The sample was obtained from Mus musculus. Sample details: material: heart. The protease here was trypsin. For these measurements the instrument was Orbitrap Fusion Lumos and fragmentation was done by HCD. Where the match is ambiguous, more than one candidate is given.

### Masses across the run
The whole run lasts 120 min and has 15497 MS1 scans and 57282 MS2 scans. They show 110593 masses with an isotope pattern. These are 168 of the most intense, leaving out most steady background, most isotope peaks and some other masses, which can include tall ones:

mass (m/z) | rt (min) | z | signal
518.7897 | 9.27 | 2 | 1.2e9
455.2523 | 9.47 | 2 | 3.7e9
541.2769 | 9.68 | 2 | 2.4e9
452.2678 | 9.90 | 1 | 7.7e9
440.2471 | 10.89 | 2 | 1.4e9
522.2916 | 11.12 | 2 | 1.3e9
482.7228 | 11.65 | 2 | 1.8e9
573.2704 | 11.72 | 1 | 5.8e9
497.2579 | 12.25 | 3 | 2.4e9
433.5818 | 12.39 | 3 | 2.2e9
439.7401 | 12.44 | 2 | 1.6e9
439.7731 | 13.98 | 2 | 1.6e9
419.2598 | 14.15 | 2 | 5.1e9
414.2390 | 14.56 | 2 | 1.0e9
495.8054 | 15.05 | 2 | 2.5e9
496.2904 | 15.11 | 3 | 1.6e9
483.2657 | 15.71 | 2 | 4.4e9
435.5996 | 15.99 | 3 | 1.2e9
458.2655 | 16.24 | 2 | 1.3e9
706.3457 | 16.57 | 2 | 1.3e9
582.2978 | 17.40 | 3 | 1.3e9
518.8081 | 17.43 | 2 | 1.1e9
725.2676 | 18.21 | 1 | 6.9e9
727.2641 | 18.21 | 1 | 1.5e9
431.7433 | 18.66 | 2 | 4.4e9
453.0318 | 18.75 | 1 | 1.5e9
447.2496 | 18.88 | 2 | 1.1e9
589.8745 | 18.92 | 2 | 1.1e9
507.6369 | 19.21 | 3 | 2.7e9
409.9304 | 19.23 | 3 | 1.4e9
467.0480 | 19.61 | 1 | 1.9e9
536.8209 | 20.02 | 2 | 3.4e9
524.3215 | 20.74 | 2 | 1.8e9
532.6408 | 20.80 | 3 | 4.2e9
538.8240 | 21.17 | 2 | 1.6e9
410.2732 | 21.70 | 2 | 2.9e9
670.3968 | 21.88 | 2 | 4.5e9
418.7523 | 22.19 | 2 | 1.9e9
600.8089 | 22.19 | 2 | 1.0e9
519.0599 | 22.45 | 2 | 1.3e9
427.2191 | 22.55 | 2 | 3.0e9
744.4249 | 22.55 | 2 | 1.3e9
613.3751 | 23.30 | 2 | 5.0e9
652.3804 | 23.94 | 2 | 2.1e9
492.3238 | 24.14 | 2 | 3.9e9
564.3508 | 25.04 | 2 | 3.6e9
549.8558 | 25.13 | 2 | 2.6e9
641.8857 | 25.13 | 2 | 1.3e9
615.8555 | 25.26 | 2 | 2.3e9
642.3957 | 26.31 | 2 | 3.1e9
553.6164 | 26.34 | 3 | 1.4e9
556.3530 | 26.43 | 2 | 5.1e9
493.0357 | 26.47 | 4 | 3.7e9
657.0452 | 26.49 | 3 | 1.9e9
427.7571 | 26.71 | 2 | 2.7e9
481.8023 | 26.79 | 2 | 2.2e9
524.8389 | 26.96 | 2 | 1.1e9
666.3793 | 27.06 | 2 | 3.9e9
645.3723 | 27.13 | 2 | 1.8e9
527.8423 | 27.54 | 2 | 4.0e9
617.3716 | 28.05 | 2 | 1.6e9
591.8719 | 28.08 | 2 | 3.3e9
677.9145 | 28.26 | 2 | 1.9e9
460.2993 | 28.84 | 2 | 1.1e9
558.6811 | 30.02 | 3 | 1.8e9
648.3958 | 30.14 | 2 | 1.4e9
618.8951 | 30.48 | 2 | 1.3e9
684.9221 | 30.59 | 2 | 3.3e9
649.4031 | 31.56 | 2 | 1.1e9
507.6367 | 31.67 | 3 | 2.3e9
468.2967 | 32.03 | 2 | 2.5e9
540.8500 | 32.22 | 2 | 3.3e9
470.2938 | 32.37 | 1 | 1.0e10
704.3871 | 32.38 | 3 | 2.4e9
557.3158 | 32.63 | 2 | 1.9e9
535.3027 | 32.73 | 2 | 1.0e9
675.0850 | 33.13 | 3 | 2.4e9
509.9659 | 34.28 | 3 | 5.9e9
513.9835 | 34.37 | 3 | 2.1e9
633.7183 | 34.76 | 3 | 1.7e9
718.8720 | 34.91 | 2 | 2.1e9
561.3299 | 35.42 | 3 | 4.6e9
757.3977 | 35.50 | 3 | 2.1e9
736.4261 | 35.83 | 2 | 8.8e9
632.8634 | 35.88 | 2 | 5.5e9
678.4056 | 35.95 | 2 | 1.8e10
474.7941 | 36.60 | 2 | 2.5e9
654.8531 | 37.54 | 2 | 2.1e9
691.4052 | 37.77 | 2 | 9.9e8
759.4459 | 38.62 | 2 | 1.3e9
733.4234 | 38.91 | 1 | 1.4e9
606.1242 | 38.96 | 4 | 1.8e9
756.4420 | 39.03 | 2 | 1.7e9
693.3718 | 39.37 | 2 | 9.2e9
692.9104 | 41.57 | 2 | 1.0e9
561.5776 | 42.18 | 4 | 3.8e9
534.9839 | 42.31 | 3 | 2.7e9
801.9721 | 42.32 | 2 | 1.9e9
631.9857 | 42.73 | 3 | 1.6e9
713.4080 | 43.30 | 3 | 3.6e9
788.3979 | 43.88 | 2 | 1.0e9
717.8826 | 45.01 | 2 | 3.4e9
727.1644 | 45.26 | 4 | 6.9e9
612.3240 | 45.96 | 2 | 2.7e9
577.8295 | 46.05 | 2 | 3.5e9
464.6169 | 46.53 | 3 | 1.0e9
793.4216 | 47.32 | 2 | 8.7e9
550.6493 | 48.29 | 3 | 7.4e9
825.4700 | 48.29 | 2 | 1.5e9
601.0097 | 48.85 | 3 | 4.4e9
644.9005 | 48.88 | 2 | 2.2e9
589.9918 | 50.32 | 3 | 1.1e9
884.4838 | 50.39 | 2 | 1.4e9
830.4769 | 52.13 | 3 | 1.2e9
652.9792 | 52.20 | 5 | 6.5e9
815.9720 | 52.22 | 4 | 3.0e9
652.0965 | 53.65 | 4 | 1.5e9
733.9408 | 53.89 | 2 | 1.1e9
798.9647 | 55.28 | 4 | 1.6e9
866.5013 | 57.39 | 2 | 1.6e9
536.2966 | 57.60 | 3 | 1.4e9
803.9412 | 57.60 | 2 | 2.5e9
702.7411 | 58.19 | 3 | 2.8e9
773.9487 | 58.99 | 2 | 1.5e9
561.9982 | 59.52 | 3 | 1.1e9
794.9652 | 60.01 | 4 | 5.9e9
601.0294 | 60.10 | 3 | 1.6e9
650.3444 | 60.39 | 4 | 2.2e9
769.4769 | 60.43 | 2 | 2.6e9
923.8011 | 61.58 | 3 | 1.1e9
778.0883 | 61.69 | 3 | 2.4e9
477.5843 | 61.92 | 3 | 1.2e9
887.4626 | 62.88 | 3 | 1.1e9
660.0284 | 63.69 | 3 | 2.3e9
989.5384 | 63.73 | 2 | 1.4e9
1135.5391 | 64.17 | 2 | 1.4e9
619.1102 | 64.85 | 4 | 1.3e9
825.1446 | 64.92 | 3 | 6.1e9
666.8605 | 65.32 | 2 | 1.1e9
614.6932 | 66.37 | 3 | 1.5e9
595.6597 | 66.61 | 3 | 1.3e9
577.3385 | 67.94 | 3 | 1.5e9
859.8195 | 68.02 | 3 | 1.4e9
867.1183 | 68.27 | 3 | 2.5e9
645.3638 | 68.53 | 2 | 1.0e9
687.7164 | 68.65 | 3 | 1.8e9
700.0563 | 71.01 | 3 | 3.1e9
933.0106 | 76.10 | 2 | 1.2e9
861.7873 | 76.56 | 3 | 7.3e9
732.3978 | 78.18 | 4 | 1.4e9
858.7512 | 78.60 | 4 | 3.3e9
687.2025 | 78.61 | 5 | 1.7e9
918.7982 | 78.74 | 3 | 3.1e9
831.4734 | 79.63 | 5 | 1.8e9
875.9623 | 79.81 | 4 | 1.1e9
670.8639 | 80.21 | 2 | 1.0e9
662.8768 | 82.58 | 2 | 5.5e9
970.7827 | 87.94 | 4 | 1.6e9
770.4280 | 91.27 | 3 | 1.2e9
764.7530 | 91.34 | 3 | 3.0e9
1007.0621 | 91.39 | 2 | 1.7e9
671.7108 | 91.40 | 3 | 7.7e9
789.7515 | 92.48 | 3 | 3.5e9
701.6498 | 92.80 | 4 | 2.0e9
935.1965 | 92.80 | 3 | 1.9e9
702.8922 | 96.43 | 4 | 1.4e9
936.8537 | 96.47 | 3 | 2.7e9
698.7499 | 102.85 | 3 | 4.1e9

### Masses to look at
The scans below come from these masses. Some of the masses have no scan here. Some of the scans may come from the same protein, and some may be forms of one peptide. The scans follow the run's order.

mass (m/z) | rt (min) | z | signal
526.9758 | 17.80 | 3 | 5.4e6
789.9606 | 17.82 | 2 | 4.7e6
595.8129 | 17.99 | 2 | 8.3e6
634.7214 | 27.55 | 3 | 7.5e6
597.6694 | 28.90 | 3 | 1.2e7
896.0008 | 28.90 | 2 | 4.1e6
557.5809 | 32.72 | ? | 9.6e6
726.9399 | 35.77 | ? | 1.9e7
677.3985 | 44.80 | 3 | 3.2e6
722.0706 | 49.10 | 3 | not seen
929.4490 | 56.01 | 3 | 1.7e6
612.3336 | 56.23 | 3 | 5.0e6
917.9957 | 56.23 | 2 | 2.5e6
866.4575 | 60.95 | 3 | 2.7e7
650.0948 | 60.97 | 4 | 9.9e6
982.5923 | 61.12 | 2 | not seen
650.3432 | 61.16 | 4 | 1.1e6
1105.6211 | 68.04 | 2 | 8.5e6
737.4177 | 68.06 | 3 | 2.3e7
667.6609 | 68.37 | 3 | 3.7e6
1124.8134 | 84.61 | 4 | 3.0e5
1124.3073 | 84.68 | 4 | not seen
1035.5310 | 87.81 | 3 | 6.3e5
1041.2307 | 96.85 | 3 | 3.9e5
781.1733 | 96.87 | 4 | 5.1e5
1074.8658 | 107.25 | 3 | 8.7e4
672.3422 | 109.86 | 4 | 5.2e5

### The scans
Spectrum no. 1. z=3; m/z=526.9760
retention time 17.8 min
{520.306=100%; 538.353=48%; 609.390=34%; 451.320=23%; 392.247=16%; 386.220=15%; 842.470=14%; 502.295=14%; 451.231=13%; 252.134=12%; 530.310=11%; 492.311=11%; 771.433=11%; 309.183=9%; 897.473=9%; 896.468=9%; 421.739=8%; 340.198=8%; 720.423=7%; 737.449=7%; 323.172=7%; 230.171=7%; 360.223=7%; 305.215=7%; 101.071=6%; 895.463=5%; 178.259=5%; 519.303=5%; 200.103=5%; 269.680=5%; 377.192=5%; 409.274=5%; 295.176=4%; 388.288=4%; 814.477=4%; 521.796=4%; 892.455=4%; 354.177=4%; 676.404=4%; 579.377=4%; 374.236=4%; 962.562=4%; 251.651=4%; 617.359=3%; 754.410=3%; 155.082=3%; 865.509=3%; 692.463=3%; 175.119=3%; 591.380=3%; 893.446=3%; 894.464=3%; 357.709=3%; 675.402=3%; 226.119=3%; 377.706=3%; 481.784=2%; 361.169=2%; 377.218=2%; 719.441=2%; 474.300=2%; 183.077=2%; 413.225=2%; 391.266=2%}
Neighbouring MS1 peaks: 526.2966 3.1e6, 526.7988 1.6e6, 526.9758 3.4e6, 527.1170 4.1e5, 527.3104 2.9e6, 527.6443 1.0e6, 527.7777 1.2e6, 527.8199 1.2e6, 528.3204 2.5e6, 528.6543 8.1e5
Possible identities:
  [TMTpro]-SQPPGAQASK[TMTpro] | high
Assigned peaks: 101.07 imm(Q) | 155.08 internal PG | 200.10 internal AQ | 226.12 internal QP | 252.13 internal PPG | 269.68 y2²⁺ | 305.22 whole tag | 323.17 internal QPP | 354.18 internal PGAQ | 360.22 y4-H2O²⁺ | 392.25 b1 | 451.23 internal PPGAQ | 451.32 y1 | 481.78 y7²⁺ | 492.31 a2 | 502.30 b2-H2O | 520.31 b2 | 521.80 y8-NH3²⁺ | 530.31 y8²⁺ | 538.35 y2 | 591.38 y3-H2O | 609.39 y3 | 617.36 b3 | 719.44 y4-H2O | 720.42 y4-NH3 | 737.45 y4 | 754.41 b5-NH3 | 771.43 b5 | 814.48 a6 | 842.47 b6 | 865.51 y6 | 962.56 y7

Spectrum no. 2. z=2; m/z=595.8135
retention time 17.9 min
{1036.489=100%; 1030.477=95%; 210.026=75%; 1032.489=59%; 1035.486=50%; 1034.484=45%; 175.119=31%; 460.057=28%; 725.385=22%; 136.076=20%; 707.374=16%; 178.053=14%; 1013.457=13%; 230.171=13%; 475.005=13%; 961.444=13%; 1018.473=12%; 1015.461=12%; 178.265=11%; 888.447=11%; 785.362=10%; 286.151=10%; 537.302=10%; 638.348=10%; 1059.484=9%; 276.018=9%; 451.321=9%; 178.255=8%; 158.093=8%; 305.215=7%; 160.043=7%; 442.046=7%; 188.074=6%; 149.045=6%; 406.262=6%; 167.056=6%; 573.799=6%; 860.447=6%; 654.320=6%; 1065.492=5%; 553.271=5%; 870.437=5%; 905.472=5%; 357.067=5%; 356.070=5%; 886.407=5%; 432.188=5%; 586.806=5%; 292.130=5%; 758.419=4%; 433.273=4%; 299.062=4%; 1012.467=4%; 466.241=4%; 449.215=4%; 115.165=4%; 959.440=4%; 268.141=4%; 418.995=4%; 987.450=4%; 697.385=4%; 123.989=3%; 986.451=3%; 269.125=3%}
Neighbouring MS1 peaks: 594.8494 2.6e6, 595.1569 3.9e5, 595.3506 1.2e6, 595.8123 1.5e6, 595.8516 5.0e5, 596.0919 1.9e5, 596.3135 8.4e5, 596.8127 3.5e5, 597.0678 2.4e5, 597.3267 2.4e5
Possible identities:
  [TMTpro]-TMTSYQR | high
Assigned peaks: 136.08 imm(Y) | 158.09 y1-NH3 | 175.12 y1 | 286.15 y2-NH3 | 305.22 whole tag | 406.26 b1 | 449.22 y3-NH3 | 466.24 y3 | 537.30 b2 | 553.27 y4 | 586.81 p-H2O²⁺ | 638.35 b3 | 654.32 y5 | 697.39 a4 | 707.37 b4-H2O | 725.39 b4 | 785.36 y6 | 860.45 a5 | 870.44 b5-H2O | 888.45 b5

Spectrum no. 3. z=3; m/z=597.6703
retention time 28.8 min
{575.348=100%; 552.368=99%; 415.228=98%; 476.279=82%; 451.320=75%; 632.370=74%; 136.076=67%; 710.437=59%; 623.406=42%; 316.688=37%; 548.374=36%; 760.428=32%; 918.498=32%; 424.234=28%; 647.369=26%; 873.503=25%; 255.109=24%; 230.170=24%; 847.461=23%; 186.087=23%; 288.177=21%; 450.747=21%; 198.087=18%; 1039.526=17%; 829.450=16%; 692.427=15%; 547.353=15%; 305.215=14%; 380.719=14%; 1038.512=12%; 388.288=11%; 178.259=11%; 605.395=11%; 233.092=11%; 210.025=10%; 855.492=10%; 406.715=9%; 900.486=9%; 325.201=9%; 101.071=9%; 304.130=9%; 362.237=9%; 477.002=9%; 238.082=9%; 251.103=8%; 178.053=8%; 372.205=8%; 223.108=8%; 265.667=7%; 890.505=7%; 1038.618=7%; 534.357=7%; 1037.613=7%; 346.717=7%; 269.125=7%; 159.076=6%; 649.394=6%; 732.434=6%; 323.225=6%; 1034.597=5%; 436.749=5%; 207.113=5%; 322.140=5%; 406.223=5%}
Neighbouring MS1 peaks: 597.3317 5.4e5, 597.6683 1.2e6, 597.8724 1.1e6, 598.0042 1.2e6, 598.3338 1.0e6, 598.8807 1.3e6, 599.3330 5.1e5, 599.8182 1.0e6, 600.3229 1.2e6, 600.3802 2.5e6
Possible identities:
  [TMTpro]-GNVGQSAYSATK[TMTpro] | high
Assigned peaks: 101.07 imm(Q) | 136.08 imm(Y) | 159.08 internal SA | 186.09 internal GQ | 223.11 internal YS-CO | 233.09 internal YS-H2O | 251.10 internal YS | 304.13 internal SAY-H2O | 305.22 whole tag | 322.14 internal SAY | 346.72 y4-H2O²⁺ | 362.24 b1 | 406.22 y9³⁺ | 451.32 y1 | 476.28 b2 | 534.36 y2-H2O | 547.35 a3 | 552.37 y2 | 575.35 b3 | 605.40 y3-H2O | 623.41 y3 | 632.37 b4 | 692.43 y4-H2O | 710.44 y4 | 732.43 a5 | 760.43 b5 | 829.45 b6-H2O | 847.46 b6 | 855.49 y5-H2O | 873.50 y5 | 890.51 a7 | 900.49 b7-H2O | 918.50 b7

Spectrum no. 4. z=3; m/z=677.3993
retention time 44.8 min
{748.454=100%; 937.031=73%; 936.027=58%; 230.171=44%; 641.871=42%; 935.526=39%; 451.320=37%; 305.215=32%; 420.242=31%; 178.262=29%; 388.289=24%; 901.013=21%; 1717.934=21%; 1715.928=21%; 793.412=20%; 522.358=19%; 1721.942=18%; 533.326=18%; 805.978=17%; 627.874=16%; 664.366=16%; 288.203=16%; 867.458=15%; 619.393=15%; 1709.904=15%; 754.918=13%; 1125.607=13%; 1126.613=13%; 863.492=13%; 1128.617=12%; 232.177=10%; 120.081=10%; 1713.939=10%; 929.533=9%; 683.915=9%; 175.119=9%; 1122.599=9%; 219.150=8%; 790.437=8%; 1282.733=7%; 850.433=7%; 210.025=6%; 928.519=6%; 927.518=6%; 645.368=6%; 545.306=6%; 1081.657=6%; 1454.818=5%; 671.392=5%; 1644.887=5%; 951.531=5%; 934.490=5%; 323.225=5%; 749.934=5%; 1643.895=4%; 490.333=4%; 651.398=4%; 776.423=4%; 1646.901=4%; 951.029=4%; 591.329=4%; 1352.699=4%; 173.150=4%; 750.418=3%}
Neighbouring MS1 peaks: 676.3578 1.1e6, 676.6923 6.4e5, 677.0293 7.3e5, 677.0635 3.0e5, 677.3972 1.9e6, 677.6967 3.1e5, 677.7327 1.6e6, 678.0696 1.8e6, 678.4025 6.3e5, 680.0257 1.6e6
Possible identities:
  [TMTpro]-DLMEGK[TMTpro]PEAK[TMTpro] | high
Assigned peaks: 305.22 whole tag | 420.24 b1 | 451.32 y1 | 522.36 y2 | 533.33 b2 | 619.39 y6²⁺ | 641.87 b6²⁺ | 651.40 y3 | 664.37 b3 | 671.39 p-H2O³⁺ | 683.92 y7²⁺ | 748.45 y4 | 750.42 internal MEGK[TMTpro] | 754.92 b8²⁺ | 790.44 b9²⁺ | 793.41 b4 | 805.98 y9²⁺ | 850.43 b5 | 1282.73 b6

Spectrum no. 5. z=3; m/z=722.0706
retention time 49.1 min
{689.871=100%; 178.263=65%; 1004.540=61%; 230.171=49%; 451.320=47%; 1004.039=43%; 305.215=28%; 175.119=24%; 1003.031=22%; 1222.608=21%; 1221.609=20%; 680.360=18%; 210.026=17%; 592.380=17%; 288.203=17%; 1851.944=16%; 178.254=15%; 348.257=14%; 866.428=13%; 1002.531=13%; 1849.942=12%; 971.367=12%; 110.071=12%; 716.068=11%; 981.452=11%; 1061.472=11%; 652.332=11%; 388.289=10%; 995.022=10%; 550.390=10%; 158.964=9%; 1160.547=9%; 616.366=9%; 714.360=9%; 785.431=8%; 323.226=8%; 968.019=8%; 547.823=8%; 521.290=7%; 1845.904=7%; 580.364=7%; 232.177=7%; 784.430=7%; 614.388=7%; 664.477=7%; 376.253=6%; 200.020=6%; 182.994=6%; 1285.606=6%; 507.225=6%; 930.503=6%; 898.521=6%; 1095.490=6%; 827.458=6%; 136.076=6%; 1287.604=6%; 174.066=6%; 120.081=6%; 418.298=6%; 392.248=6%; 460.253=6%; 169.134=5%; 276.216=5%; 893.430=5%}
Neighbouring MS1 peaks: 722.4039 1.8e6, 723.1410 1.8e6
Possible identities:
  [TMTpro]-SEMVDDNWK[TMTpro]K[TMTpro] | fairly high
Assigned peaks: 305.22 whole tag | 392.25 b1 | 451.32 y1 | 521.29 b2 | 592.38 y4²⁺ | 652.33 b3 | 716.07 p-H2O³⁺ | 866.43 b5 | 981.45 b6 | 1095.49 b7

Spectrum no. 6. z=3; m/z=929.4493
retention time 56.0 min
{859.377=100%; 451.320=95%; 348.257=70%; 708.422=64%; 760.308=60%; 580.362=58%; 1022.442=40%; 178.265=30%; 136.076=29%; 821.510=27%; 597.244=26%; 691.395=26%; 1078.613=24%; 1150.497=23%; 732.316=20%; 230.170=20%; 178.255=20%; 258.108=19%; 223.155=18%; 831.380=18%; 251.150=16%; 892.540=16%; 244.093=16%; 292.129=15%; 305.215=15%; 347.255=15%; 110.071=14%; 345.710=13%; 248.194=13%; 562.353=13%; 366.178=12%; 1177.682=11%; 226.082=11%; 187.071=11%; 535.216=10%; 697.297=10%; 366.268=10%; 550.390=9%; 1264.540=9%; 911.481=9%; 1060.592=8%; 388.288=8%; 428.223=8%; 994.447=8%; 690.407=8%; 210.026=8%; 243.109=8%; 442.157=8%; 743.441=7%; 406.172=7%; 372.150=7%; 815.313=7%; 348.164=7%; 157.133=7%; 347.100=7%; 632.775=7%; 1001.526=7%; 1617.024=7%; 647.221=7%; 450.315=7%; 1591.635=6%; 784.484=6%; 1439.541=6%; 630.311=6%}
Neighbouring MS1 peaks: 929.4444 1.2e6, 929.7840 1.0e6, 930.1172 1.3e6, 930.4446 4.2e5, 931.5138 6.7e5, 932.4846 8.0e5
Possible identities:
  HIDC[Carbamidomethyl]AYVYQNESEVGEAIQEK[TMTpro] | high
Assigned peaks: 110.07 imm(H) | 136.08 imm(Y) | 187.07 internal GE | 223.16 a2 | 226.08 internal NE-H2O | 243.11 internal QN | 244.09 internal NE | 251.15 b2 | 258.11 internal QE | 292.13 internal YQ | 305.22 whole tag | 345.71 y3-H2O²⁺ | 347.10 internal DC[Carbamidomethyl]A | 348.16 b3-H2O | 366.18 b3 | 372.15 internal QNE | 406.17 internal YQN | 451.32 y1 | 535.22 internal YQNE | 562.35 y2-H2O | 580.36 y2 | 597.24 b5 | 632.78 b10²⁺ | 690.41 y3-H2O | 691.40 y3-NH3 | 697.30 b11²⁺ | 708.42 y3 | 732.32 a6 | 760.31 b6 | 821.51 y4 | 831.38 a7 | 859.38 b7 | 892.54 y5 | 994.45 a8 | 1022.44 b8 | 1060.59 y7-H2O | 1078.61 y7 | 1150.50 b9 | 1177.68 y8 | 1264.54 b10 | 1591.64 b13-H2O

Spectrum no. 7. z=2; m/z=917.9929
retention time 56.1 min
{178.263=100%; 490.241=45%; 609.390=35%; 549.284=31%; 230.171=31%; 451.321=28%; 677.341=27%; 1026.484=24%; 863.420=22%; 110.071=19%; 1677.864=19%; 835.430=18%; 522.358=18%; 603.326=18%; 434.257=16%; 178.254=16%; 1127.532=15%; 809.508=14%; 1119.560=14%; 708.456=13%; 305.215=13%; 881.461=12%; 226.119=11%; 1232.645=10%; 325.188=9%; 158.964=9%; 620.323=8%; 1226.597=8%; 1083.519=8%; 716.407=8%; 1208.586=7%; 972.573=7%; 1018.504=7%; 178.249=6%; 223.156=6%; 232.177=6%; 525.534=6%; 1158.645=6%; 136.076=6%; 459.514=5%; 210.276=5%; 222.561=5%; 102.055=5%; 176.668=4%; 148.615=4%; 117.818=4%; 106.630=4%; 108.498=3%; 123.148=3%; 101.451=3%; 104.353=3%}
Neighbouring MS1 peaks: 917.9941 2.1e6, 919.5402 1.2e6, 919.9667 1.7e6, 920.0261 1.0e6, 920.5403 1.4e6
Possible identities:
  [TMTpro]-EDAGWYTVSAK[TMTpro] | high
Assigned peaks: 102.06 imm(E) | 136.08 imm(Y) | 305.22 whole tag | 434.26 b1 | 451.32 y1 | 522.36 y2 | 549.28 b2 | 609.39 y3 | 620.32 b3 | 677.34 b4 | 708.46 y4 | 809.51 y5 | 835.43 a5 | 863.42 b5 | 972.57 y6 | 1026.48 b6 | 1127.53 b7 | 1158.65 y7 | 1208.59 b8-H2O | 1226.60 b8

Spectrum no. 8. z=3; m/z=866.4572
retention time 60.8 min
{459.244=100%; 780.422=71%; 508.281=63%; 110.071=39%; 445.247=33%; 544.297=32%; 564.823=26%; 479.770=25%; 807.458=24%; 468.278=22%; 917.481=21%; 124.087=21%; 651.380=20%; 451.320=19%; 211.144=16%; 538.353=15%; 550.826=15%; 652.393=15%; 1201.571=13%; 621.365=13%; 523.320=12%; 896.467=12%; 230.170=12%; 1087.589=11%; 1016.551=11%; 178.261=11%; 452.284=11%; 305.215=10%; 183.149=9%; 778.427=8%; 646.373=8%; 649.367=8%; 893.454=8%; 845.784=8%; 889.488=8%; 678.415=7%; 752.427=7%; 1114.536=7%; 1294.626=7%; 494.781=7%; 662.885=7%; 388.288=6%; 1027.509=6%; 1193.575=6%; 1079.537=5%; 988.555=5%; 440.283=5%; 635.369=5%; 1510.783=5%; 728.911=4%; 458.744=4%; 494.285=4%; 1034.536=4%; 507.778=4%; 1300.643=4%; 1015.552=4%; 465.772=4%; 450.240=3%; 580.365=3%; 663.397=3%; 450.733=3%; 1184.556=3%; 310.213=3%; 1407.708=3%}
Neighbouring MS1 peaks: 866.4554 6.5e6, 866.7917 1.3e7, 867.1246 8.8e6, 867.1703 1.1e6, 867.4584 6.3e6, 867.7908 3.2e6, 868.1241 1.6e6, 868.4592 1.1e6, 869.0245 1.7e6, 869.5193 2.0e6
Possible identities:
  [TMTpro]-FAQEHVAPLVSSMDENSK[TMTpro] | high
Assigned peaks: 110.07 imm(H) | 183.15 internal PL-CO | 211.14 internal PL | 305.22 whole tag | 310.21 internal PLV | 450.24 b5-H2O²⁺ | 450.73 b5-NH3²⁺ | 451.32 y1 | 452.28 b1 | 459.24 b5²⁺ | 523.32 b2 | 538.35 y2 | 544.30 b7²⁺ | 635.37 y3-NH3 | 649.37 b9²⁺ | 651.38 b3 | 652.39 y3 | 752.43 a4 | 780.42 b4 | 889.49 a5 | 896.47 y5 | 917.48 b5 | 988.56 a6 | 1016.55 b6 | 1027.51 y6 | 1087.59 b7 | 1114.54 y7 | 1201.57 y8 | 1300.64 y9 | 1510.78 y11

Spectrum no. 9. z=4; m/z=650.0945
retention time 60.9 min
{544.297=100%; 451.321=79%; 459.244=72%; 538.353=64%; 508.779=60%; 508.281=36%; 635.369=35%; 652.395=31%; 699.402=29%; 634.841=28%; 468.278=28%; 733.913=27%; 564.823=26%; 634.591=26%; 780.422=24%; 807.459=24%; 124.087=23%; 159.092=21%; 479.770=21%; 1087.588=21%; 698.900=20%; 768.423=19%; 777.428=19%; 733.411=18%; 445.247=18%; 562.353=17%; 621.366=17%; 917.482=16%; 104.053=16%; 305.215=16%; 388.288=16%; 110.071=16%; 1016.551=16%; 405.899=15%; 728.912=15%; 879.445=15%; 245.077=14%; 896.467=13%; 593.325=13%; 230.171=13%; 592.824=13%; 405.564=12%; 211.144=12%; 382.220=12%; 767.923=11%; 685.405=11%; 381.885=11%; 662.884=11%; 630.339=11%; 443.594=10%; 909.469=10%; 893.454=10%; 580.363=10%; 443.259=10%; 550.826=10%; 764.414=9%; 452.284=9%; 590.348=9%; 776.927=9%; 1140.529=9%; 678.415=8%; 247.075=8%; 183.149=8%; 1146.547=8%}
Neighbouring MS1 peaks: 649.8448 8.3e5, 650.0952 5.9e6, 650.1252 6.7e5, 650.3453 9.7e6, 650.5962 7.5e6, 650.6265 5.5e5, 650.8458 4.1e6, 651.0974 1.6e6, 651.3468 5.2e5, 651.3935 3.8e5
The same neutral mass as scan 8, in a different charge state and at about the same time. Shared peaks include that scan's b5²⁺, b6, b7, b7²⁺, y1, y2, y3 and y5.
Possible identities:
  [TMTpro]-FAQEHVAPLVSSMDENSK[TMTpro] | high
Assigned peaks: 104.05 imm(M) | 110.07 imm(H) | 183.15 internal PL-CO | 211.14 internal PL | 245.08 internal DE | 247.08 internal MD | 305.22 whole tag | 382.22 y4-H2O²⁺ | 451.32 y1 | 452.28 b1 | 459.24 b5²⁺ | 508.78 b6²⁺ | 538.35 y2 | 544.30 b7²⁺ | 592.82 b8²⁺ | 593.33 b8²⁺ iso1 | 635.37 y3-NH3 | 652.40 y3 | 698.90 b10²⁺ | 699.40 b10²⁺ iso1 | 733.41 b11-H2O²⁺ | 733.91 b11-H2O²⁺ iso1 | 764.41 y4-NH3 | 776.93 b12-H2O²⁺ | 780.42 b4 | 879.45 y5-NH3 | 896.47 y5 | 909.47 y14²⁺ | 917.48 b5 | 1016.55 b6 | 1087.59 b7

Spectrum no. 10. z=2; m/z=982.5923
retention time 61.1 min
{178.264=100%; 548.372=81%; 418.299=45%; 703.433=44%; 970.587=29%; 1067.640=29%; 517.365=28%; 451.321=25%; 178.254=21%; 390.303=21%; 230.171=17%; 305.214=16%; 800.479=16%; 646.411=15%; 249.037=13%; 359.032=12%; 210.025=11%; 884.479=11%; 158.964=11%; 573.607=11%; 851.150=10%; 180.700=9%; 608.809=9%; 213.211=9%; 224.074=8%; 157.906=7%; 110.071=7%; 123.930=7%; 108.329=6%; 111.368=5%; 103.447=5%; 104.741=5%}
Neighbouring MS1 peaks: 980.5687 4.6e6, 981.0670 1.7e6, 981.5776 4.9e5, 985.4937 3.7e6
Possible identities:
  [TMTpro]-LVEGPPPPPEVPK[TMTpro] | high
Assigned peaks: 305.21 whole tag | 390.30 a1 | 418.30 b1 | 451.32 y1 | 517.37 b2 | 548.37 y2 | 646.41 b3 | 703.43 b4 | 800.48 b5 | 970.59 y6 | 1067.64 y7

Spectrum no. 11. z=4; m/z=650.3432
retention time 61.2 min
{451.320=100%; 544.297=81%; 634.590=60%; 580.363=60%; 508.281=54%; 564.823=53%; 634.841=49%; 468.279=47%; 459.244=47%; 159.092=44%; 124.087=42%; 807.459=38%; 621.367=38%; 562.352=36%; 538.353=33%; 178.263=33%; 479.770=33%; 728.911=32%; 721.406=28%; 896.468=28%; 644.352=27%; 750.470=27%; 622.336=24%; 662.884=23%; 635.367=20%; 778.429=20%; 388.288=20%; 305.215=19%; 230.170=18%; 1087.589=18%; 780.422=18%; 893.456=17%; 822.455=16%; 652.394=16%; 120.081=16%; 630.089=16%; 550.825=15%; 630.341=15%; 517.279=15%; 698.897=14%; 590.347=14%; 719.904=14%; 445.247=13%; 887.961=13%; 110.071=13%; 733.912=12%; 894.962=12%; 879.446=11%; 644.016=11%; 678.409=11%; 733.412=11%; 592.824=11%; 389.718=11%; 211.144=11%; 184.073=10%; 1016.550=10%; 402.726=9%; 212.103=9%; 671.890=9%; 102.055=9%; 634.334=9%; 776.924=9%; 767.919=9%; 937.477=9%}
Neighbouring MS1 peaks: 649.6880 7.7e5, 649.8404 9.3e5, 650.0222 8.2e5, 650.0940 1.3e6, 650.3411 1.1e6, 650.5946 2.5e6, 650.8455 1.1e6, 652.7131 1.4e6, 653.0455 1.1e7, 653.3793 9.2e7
Possible identities:
  [TMTpro]-FAQEHVAPLVSSMDENSK[TMTpro] picked at isotope +1 | high
Assigned peaks: 102.06 imm(E) | 110.07 imm(H) | 120.08 imm(F) | 305.22 whole tag | 451.32 y1 | 459.24 b5²⁺ | 538.35 y2 | 544.30 b7²⁺ | 592.82 b8²⁺ | 635.37 y3-NH3 | 652.39 y3 | 698.90 b10²⁺ | 733.41 b11-H2O²⁺ | 733.91 b11-H2O²⁺ iso1 | 776.92 b12-H2O²⁺ | 780.42 b4 | 879.45 y5-NH3 | 896.47 y5 | 1016.55 b6 | 1087.59 b7

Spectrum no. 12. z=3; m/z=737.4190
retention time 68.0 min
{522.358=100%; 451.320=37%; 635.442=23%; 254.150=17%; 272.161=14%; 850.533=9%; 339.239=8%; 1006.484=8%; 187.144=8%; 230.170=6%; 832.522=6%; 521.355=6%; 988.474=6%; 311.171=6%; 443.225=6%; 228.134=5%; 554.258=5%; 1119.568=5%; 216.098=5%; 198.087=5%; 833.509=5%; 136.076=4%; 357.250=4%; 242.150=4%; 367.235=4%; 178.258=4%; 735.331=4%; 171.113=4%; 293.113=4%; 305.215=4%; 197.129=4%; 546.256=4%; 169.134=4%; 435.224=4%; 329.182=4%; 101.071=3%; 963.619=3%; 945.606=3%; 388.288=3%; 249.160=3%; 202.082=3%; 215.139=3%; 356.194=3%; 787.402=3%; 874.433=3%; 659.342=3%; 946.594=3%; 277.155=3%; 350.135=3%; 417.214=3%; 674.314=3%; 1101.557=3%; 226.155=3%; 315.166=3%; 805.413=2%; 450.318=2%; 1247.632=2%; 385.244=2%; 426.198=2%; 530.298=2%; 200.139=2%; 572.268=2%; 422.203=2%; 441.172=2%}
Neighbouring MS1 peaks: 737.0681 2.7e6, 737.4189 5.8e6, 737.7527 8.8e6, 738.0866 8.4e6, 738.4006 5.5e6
Possible identities:
  IGTIYEGASNIQLNTIAK[TMTpro] | high
Assigned peaks: 101.07 imm(Q) | 136.08 imm(Y) | 171.11 b2 | 187.14 internal TI-CO | 197.13 internal TI-H2O | 198.09 internal NT-H2O | 200.14 internal NI-CO | 202.08 internal SN | 215.14 internal TI | 216.10 internal NT | 228.13 internal NI | 242.15 internal IQ | 249.16 internal IY-CO | 254.15 b3-H2O | 272.16 b3 | 277.16 internal IY | 293.11 internal YE | 305.22 whole tag | 311.17 internal LNT-H2O | 315.17 internal SNI | 329.18 internal LNT | 350.14 internal YEG | 356.19 internal NIQ | 357.25 a4 | 367.24 b4-H2O | 385.24 b4 | 435.22 internal GTIY | 443.23 internal SNIQ | 451.32 y1 | 522.36 y2 | 530.30 b5-H2O | 635.44 y3 | 659.34 b6-H2O | 787.40 b8-H2O | 805.41 b8 | 832.52 y5-H2O | 833.51 y5-NH3 | 850.53 y5 | 874.43 b9-H2O | 945.61 y6-H2O | 946.59 y6-NH3 | 963.62 y6 | 988.47 b10-H2O | 1006.48 b10 | 1101.56 b11-H2O | 1119.57 b11 | 1247.63 b12

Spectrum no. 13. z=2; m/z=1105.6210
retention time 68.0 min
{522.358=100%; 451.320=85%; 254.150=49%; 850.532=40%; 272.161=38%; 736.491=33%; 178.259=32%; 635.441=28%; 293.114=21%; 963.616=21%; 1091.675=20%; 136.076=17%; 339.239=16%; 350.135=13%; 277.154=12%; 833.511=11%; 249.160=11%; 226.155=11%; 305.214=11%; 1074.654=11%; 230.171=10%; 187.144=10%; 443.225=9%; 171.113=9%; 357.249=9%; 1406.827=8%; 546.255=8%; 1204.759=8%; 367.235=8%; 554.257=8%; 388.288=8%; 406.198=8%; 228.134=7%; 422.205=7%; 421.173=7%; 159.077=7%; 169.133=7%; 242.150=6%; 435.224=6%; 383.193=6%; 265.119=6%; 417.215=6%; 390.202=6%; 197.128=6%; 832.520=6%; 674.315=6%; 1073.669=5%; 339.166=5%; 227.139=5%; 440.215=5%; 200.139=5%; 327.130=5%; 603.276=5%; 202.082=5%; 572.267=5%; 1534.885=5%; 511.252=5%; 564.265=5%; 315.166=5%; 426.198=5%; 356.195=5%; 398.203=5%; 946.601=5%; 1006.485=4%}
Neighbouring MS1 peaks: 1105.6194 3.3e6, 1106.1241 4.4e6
Same neutral mass as scan 12, at another charge and at about the same time. The peaks in common include scan 12's b2, b3, b10, y1, y2, y3, y5 and y6.
Possible identities:
  IGTIYEGASNIQLNTIAK[TMTpro] | high
Assigned peaks: 136.08 imm(Y) | 159.08 internal GT | 171.11 b2 | 200.14 internal NI-CO | 202.08 internal SN | 228.13 internal NI | 242.15 internal IQ | 249.16 internal IY-CO | 254.15 b3-H2O | 265.12 internal YE-CO | 272.16 b3 | 277.15 internal IY | 293.11 internal YE | 305.21 whole tag | 315.17 internal SNI | 350.14 internal YEG | 356.20 internal NIQ | 367.24 b4-H2O | 406.20 internal IYE | 421.17 internal YEGA | 435.22 internal GTIY | 443.23 internal SNIQ | 451.32 y1 | 522.36 y2 | 635.44 y3 | 736.49 y4 | 832.52 y5-H2O | 833.51 y5-NH3 | 850.53 y5 | 963.62 y6 | 1006.49 b10 | 1073.67 y7-H2O | 1074.65 y7-NH3 | 1091.68 y7 | 1204.76 y8

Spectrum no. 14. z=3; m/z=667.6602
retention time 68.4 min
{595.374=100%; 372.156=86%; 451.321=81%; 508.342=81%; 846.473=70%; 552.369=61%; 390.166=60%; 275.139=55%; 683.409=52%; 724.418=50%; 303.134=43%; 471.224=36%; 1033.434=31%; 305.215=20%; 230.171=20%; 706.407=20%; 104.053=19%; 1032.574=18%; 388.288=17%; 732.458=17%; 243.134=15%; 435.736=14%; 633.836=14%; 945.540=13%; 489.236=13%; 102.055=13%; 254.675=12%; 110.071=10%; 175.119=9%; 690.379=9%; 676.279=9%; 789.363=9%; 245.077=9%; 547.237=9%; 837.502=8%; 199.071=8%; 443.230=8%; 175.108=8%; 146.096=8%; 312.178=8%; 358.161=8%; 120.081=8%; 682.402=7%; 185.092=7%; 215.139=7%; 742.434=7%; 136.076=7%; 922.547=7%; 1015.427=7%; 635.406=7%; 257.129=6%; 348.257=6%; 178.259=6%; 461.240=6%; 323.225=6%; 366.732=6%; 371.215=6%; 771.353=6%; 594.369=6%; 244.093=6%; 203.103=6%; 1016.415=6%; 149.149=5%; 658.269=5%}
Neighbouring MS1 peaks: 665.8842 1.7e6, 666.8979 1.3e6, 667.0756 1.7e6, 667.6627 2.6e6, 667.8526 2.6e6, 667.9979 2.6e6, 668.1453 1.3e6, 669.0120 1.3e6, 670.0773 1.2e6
Possible identities:
  TTTNEELEDMLESGK[TMTpro] | high
Assigned peaks: 102.06 imm(E) | 104.05 imm(M) | 175.11 a2 | 185.09 b2-H2O | 203.10 b2 | 254.68 y2²⁺ | 305.22 whole tag | 358.16 internal LED | 451.32 y1 | 508.34 y2 | 547.24 b5 | 595.37 y3 | 658.27 b6-H2O | 676.28 b6 | 706.41 y4-H2O | 724.42 y4 | 771.35 b7-H2O | 789.36 b7 | 837.50 y5 | 1015.43 b9-H2O | 1016.42 b9-NH3 | 1033.43 b9

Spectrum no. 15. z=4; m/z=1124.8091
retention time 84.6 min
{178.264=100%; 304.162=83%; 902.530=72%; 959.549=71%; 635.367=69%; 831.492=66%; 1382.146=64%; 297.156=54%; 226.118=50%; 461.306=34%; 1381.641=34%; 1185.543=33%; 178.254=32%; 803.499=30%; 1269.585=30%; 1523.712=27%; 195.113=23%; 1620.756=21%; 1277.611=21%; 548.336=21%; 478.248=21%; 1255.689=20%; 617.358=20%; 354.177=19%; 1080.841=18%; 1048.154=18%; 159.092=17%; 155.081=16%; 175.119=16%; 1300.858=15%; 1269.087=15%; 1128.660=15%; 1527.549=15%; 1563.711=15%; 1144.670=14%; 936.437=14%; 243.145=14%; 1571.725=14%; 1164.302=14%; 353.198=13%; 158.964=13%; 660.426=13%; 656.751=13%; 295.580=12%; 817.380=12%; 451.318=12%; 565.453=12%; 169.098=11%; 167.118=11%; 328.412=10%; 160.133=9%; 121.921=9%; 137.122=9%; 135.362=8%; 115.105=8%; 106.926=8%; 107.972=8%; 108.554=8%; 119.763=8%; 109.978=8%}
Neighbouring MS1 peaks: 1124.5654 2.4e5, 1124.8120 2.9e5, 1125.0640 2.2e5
Possible identities:
  [TMTpro]-GVSSPVAGPAQPPPWPQPAPWSQPAFYDSSEQIASRDER picked at isotope +2 | low
  [TMTpro]-GVSSPVAGPAQPPPWPQPAPWSQPAFYDSSEQ[Deamidated]IASRDER picked at isotope +1 | very low
  [TMTpro]-GVSSPVAGPAQPPPWPQPAPWSQ[Deamidated]PAFYDSSEQIASRDER picked at isotope +1 | very low
  [TMTpro]-GVSSPVAGPAQPPPWPQ[Deamidated]PAPWSQPAFYDSSEQIASRDER picked at isotope +1 | very low
Assigned peaks (best match): 155.08 internal GP | 159.09 imm(W) | 167.12 internal PP-CO | 169.10 internal PA | 175.12 y1 | 195.11 internal PP | 226.12 internal QP | 297.16 internal PAQ | 304.16 y2 | 354.18 internal GPAQ | 461.31 b2 | 478.25 internal PPPW | 548.34 b3 | 617.36 b4-H2O | 635.37 b4 | 803.50 a6 | 831.49 b6 | 902.53 b7 | 959.55 b8 | 1048.15 y27³⁺ | 1255.69 b11 | 1269.09 y22²⁺ | 1269.59 y22²⁺ iso1 | 1277.61 y11 | 1381.64 y24²⁺ | 1382.15 y24²⁺ iso1 | 1571.73 y27²⁺

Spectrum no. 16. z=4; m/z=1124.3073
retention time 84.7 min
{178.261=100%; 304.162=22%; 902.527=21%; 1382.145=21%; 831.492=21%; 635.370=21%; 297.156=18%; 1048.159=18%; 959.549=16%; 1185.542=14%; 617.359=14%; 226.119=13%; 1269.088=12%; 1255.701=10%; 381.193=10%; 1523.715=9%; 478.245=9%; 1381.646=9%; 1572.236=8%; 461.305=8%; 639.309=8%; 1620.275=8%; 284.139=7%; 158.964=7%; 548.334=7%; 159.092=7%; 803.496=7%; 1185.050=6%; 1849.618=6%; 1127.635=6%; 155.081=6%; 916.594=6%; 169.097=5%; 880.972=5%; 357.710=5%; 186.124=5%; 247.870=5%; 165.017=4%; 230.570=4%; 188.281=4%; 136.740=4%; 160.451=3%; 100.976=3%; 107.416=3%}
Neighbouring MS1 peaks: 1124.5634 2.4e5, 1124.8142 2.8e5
Possible identities:
  [TMTpro]-GVSSPVAGPAQPPPWPQPAPWSQPAFYDSSEQIASRDER | fairly high
Assigned peaks: 155.08 internal GP | 159.09 imm(W) | 169.10 internal PA | 226.12 internal QP | 284.14 internal PW | 297.16 internal PAQ | 304.16 y2 | 381.19 internal PPW | 461.31 b2 | 478.25 internal PPPW | 548.33 b3 | 617.36 b4-H2O | 635.37 b4 | 639.31 y11²⁺ | 803.50 a6 | 831.49 b6 | 902.53 b7 | 959.55 b8 | 1048.16 y27³⁺ | 1127.64 b10 | 1185.05 y20²⁺ | 1185.54 y20²⁺ iso1 | 1255.70 b11 | 1269.09 y22²⁺ | 1381.65 y24²⁺ | 1382.15 y24²⁺ iso1 | 1620.28 y28²⁺

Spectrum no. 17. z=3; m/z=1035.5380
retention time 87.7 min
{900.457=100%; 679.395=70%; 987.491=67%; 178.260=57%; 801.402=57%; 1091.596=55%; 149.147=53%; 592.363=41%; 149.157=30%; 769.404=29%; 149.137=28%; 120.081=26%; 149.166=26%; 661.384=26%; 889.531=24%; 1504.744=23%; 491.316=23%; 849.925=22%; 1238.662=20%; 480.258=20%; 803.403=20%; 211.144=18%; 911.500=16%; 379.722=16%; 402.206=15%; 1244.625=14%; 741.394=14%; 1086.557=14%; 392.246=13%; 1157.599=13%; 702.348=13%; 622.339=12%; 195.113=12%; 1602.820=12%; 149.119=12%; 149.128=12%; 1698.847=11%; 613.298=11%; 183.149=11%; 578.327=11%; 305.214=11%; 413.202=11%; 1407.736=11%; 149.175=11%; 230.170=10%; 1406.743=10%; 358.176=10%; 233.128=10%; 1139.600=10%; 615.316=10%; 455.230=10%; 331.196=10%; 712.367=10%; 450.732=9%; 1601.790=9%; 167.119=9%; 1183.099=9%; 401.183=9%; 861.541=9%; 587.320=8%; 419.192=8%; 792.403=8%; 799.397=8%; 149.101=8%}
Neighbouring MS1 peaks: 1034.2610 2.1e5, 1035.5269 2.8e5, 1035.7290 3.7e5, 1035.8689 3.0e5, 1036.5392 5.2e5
Possible identities:
  [TMTpro]-SVTSPISDFPAPPPYSAVSPPPEAFSR | high
Assigned peaks: 120.08 imm(F) | 167.12 internal PP-CO | 183.15 internal PI-CO | 195.11 internal PP | 211.14 internal PI | 305.21 whole tag | 358.18 internal PPY | 392.25 b1 | 402.21 y7²⁺ | 413.20 internal PISD | 419.19 internal PYSA | 450.73 y8²⁺ | 455.23 internal PPPY | 480.26 y4 | 491.32 b2 | 592.36 b3 | 613.30 internal PPPYSA | 615.32 internal PPYSAV | 661.38 b4-H2O | 679.40 b4 | 792.40 y15-H2O²⁺ | 801.40 y15²⁺ | 803.40 y7 | 849.93 y16²⁺ | 861.54 a6 | 889.53 b6 | 900.46 y8 | 987.49 y9 | 1086.56 y10 | 1091.60 b8 | 1157.60 y11 | 1238.66 b9 | 1244.63 y12 | 1406.74 b11 | 1407.74 b11 iso1 | 1504.74 y14 | 1601.79 y15 | 1698.85 y16

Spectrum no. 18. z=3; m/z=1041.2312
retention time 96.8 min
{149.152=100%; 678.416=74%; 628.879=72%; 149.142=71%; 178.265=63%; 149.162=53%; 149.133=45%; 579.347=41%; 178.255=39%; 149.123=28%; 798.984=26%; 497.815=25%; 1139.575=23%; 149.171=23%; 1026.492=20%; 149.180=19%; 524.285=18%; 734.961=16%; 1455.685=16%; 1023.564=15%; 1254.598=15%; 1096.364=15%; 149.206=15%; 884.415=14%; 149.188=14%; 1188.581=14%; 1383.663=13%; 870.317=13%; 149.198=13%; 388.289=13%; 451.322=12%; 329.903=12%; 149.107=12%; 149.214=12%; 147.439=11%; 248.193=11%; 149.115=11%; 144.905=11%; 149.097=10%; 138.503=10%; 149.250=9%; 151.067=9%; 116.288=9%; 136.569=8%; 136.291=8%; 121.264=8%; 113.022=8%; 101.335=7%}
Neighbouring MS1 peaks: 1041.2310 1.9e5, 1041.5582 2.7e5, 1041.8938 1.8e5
Possible identities:
  [TMTpro]-K[TMTpro]QEYVVIQAAEDLAATSGDSVYR | high
Assigned peaks: 497.82 b3²⁺ | 524.29 y4 | 579.35 b4²⁺ | 628.88 b5²⁺ | 678.42 b6²⁺ | 734.96 b7²⁺ | 798.98 b8²⁺ | 884.42 y8 | 1026.49 y10 | 1139.58 y11 | 1254.60 y12

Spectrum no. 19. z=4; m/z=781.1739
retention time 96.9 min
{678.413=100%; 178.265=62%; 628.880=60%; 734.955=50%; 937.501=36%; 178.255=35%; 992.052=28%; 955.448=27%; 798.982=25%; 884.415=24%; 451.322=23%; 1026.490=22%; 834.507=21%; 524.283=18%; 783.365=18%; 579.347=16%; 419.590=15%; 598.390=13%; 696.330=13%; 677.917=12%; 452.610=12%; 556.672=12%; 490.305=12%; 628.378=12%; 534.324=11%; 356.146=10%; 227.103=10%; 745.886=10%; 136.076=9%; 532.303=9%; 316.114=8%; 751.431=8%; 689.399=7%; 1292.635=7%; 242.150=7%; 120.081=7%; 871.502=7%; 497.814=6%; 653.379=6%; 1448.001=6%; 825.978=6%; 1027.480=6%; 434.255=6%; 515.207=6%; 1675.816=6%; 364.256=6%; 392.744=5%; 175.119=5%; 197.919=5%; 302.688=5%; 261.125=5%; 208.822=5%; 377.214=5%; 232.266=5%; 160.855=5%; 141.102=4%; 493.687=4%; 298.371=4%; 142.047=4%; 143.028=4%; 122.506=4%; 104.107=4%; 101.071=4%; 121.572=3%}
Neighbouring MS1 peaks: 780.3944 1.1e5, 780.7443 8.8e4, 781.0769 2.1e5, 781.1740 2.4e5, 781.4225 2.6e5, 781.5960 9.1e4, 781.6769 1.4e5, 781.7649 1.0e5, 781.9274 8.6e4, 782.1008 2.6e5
Same neutral mass as scan 18, at another charge and at about the same time. The peaks in common include scan 18's b4²⁺, b5²⁺, b6²⁺, b7²⁺, b8²⁺, y4, y8 and y10.
Possible identities:
  [TMTpro]-K[TMTpro]QEYVVIQAAEDLAATSGDSVYR | high
Assigned peaks: 101.07 imm(Q) | 136.08 imm(Y) | 175.12 y1 | 242.15 internal IQ | 316.11 internal AED | 497.81 b3²⁺ | 524.28 y4 | 579.35 b4²⁺ | 628.88 b5²⁺ | 678.41 b6²⁺ | 696.33 y6 | 734.96 b7²⁺ | 783.37 y7 | 798.98 b8²⁺ | 825.98 b9-NH3²⁺ | 834.51 b9²⁺ | 884.42 y8 | 955.45 y9 | 992.05 b12²⁺ | 1026.49 y10

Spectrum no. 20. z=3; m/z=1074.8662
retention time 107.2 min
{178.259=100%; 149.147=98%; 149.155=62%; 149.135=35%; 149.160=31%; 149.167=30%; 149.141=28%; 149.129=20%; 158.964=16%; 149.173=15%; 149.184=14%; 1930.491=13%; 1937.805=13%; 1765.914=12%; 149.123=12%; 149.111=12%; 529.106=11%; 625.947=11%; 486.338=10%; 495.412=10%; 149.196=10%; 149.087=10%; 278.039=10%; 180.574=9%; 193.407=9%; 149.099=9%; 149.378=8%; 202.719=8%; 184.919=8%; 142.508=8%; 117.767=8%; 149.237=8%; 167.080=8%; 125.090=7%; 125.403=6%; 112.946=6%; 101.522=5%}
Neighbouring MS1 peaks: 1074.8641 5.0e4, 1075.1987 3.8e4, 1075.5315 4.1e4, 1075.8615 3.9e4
Possible identities: no peptide assigned

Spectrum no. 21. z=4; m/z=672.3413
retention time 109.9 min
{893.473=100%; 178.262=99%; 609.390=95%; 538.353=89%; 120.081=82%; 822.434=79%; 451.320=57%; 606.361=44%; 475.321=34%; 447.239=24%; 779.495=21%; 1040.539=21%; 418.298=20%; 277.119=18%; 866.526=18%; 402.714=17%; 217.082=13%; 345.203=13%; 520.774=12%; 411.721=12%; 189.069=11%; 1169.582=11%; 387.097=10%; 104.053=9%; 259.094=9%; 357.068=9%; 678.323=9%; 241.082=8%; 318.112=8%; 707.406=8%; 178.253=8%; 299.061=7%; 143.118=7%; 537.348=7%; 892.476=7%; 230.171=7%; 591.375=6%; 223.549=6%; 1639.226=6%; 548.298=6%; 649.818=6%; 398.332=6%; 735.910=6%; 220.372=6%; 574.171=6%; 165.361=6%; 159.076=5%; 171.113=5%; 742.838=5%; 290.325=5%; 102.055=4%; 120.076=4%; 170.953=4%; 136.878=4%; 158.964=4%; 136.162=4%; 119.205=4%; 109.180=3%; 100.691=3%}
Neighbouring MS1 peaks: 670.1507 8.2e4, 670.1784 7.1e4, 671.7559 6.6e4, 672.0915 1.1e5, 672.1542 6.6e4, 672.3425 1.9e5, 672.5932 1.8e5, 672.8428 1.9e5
Possible identities: no reliable match

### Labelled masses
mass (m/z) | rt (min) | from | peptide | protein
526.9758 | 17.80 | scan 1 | [TMTpro]-SQPPGAQASK[TMTpro] | Synpo2
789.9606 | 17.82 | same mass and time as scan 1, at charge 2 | [TMTpro]-SQPPGAQASK[TMTpro] | Synpo2
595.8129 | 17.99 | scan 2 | [TMTpro]-TMTSYQR | Synpo2
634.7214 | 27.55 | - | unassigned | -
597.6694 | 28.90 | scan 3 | [TMTpro]-GNVGQSAYSATK[TMTpro] | Cbr4
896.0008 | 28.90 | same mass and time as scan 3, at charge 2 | [TMTpro]-GNVGQSAYSATK[TMTpro] | Cbr4
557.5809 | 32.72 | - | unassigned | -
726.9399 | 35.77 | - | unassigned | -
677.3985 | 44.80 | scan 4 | [TMTpro]-DLMEGK[TMTpro]PEAK[TMTpro] | Cox19
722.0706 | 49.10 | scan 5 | [TMTpro]-SEMVDDNWK[TMTpro]K[TMTpro] | Enpep
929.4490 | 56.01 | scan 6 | HIDC[Carbamidomethyl]AYVYQNESEVGEAIQEK[TMTpro] | Akr1b10
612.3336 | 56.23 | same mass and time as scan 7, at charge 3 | [TMTpro]-EDAGWYTVSAK[TMTpro] | Palld
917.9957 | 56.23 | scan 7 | [TMTpro]-EDAGWYTVSAK[TMTpro] | Palld
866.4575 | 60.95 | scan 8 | [TMTpro]-FAQEHVAPLVSSMDENSK[TMTpro] | Acadsb
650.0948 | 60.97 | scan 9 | [TMTpro]-FAQEHVAPLVSSMDENSK[TMTpro] | Acadsb
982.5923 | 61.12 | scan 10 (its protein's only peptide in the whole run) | [TMTpro]-LVEGPPPPPEVPK[TMTpro] | Mrpl22 (rests on one peptide)
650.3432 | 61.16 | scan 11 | [TMTpro]-FAQEHVAPLVSSMDENSK[TMTpro] picked at isotope +1 | Acadsb
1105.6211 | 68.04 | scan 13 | IGTIYEGASNIQLNTIAK[TMTpro] | Acadsb
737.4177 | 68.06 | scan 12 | IGTIYEGASNIQLNTIAK[TMTpro] | Acadsb
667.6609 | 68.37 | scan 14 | TTTNEELEDMLESGK[TMTpro] | Stx1b
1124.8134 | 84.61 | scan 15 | [TMTpro]-GVSSPVAGPAQPPPWPQPAPWSQPAFYDSSEQIASRDER picked at isotope +2 (uncertain) | Synpo2
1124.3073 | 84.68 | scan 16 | [TMTpro]-GVSSPVAGPAQPPPWPQPAPWSQPAFYDSSEQIASRDER | Synpo2
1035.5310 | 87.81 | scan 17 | [TMTpro]-SVTSPISDFPAPPPYSAVSPPPEAFSR | Synpo2
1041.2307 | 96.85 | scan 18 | [TMTpro]-K[TMTpro]QEYVVIQAAEDLAATSGDSVYR | Enpep
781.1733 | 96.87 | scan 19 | [TMTpro]-K[TMTpro]QEYVVIQAAEDLAATSGDSVYR | Enpep
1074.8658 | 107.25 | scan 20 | unassigned | -
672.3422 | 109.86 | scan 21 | unassigned | -

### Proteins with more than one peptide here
- Scans 1, 2, 15, 16 and 17: 4 peptides of Synaptopodin-2 (Synpo2, Q91YE8). These scans cover residues 525-531, 600-665 and 933-942 of its 1087 residues.
- Scans 5, 18 and 19: 2 peptides of Glutamyl aminopeptidase (Enpep, P16406). These scans cover residues 157-179 and 256-265 of its 945 residues.
- Scans 8, 9, 11, 12 and 13: 2 peptides of Short/branched chain specific acyl-CoA dehydrogenase, mitochondrial (Acadsb, Q9DBL1). These scans cover residues 71-88 and 409-426 of its 432 residues.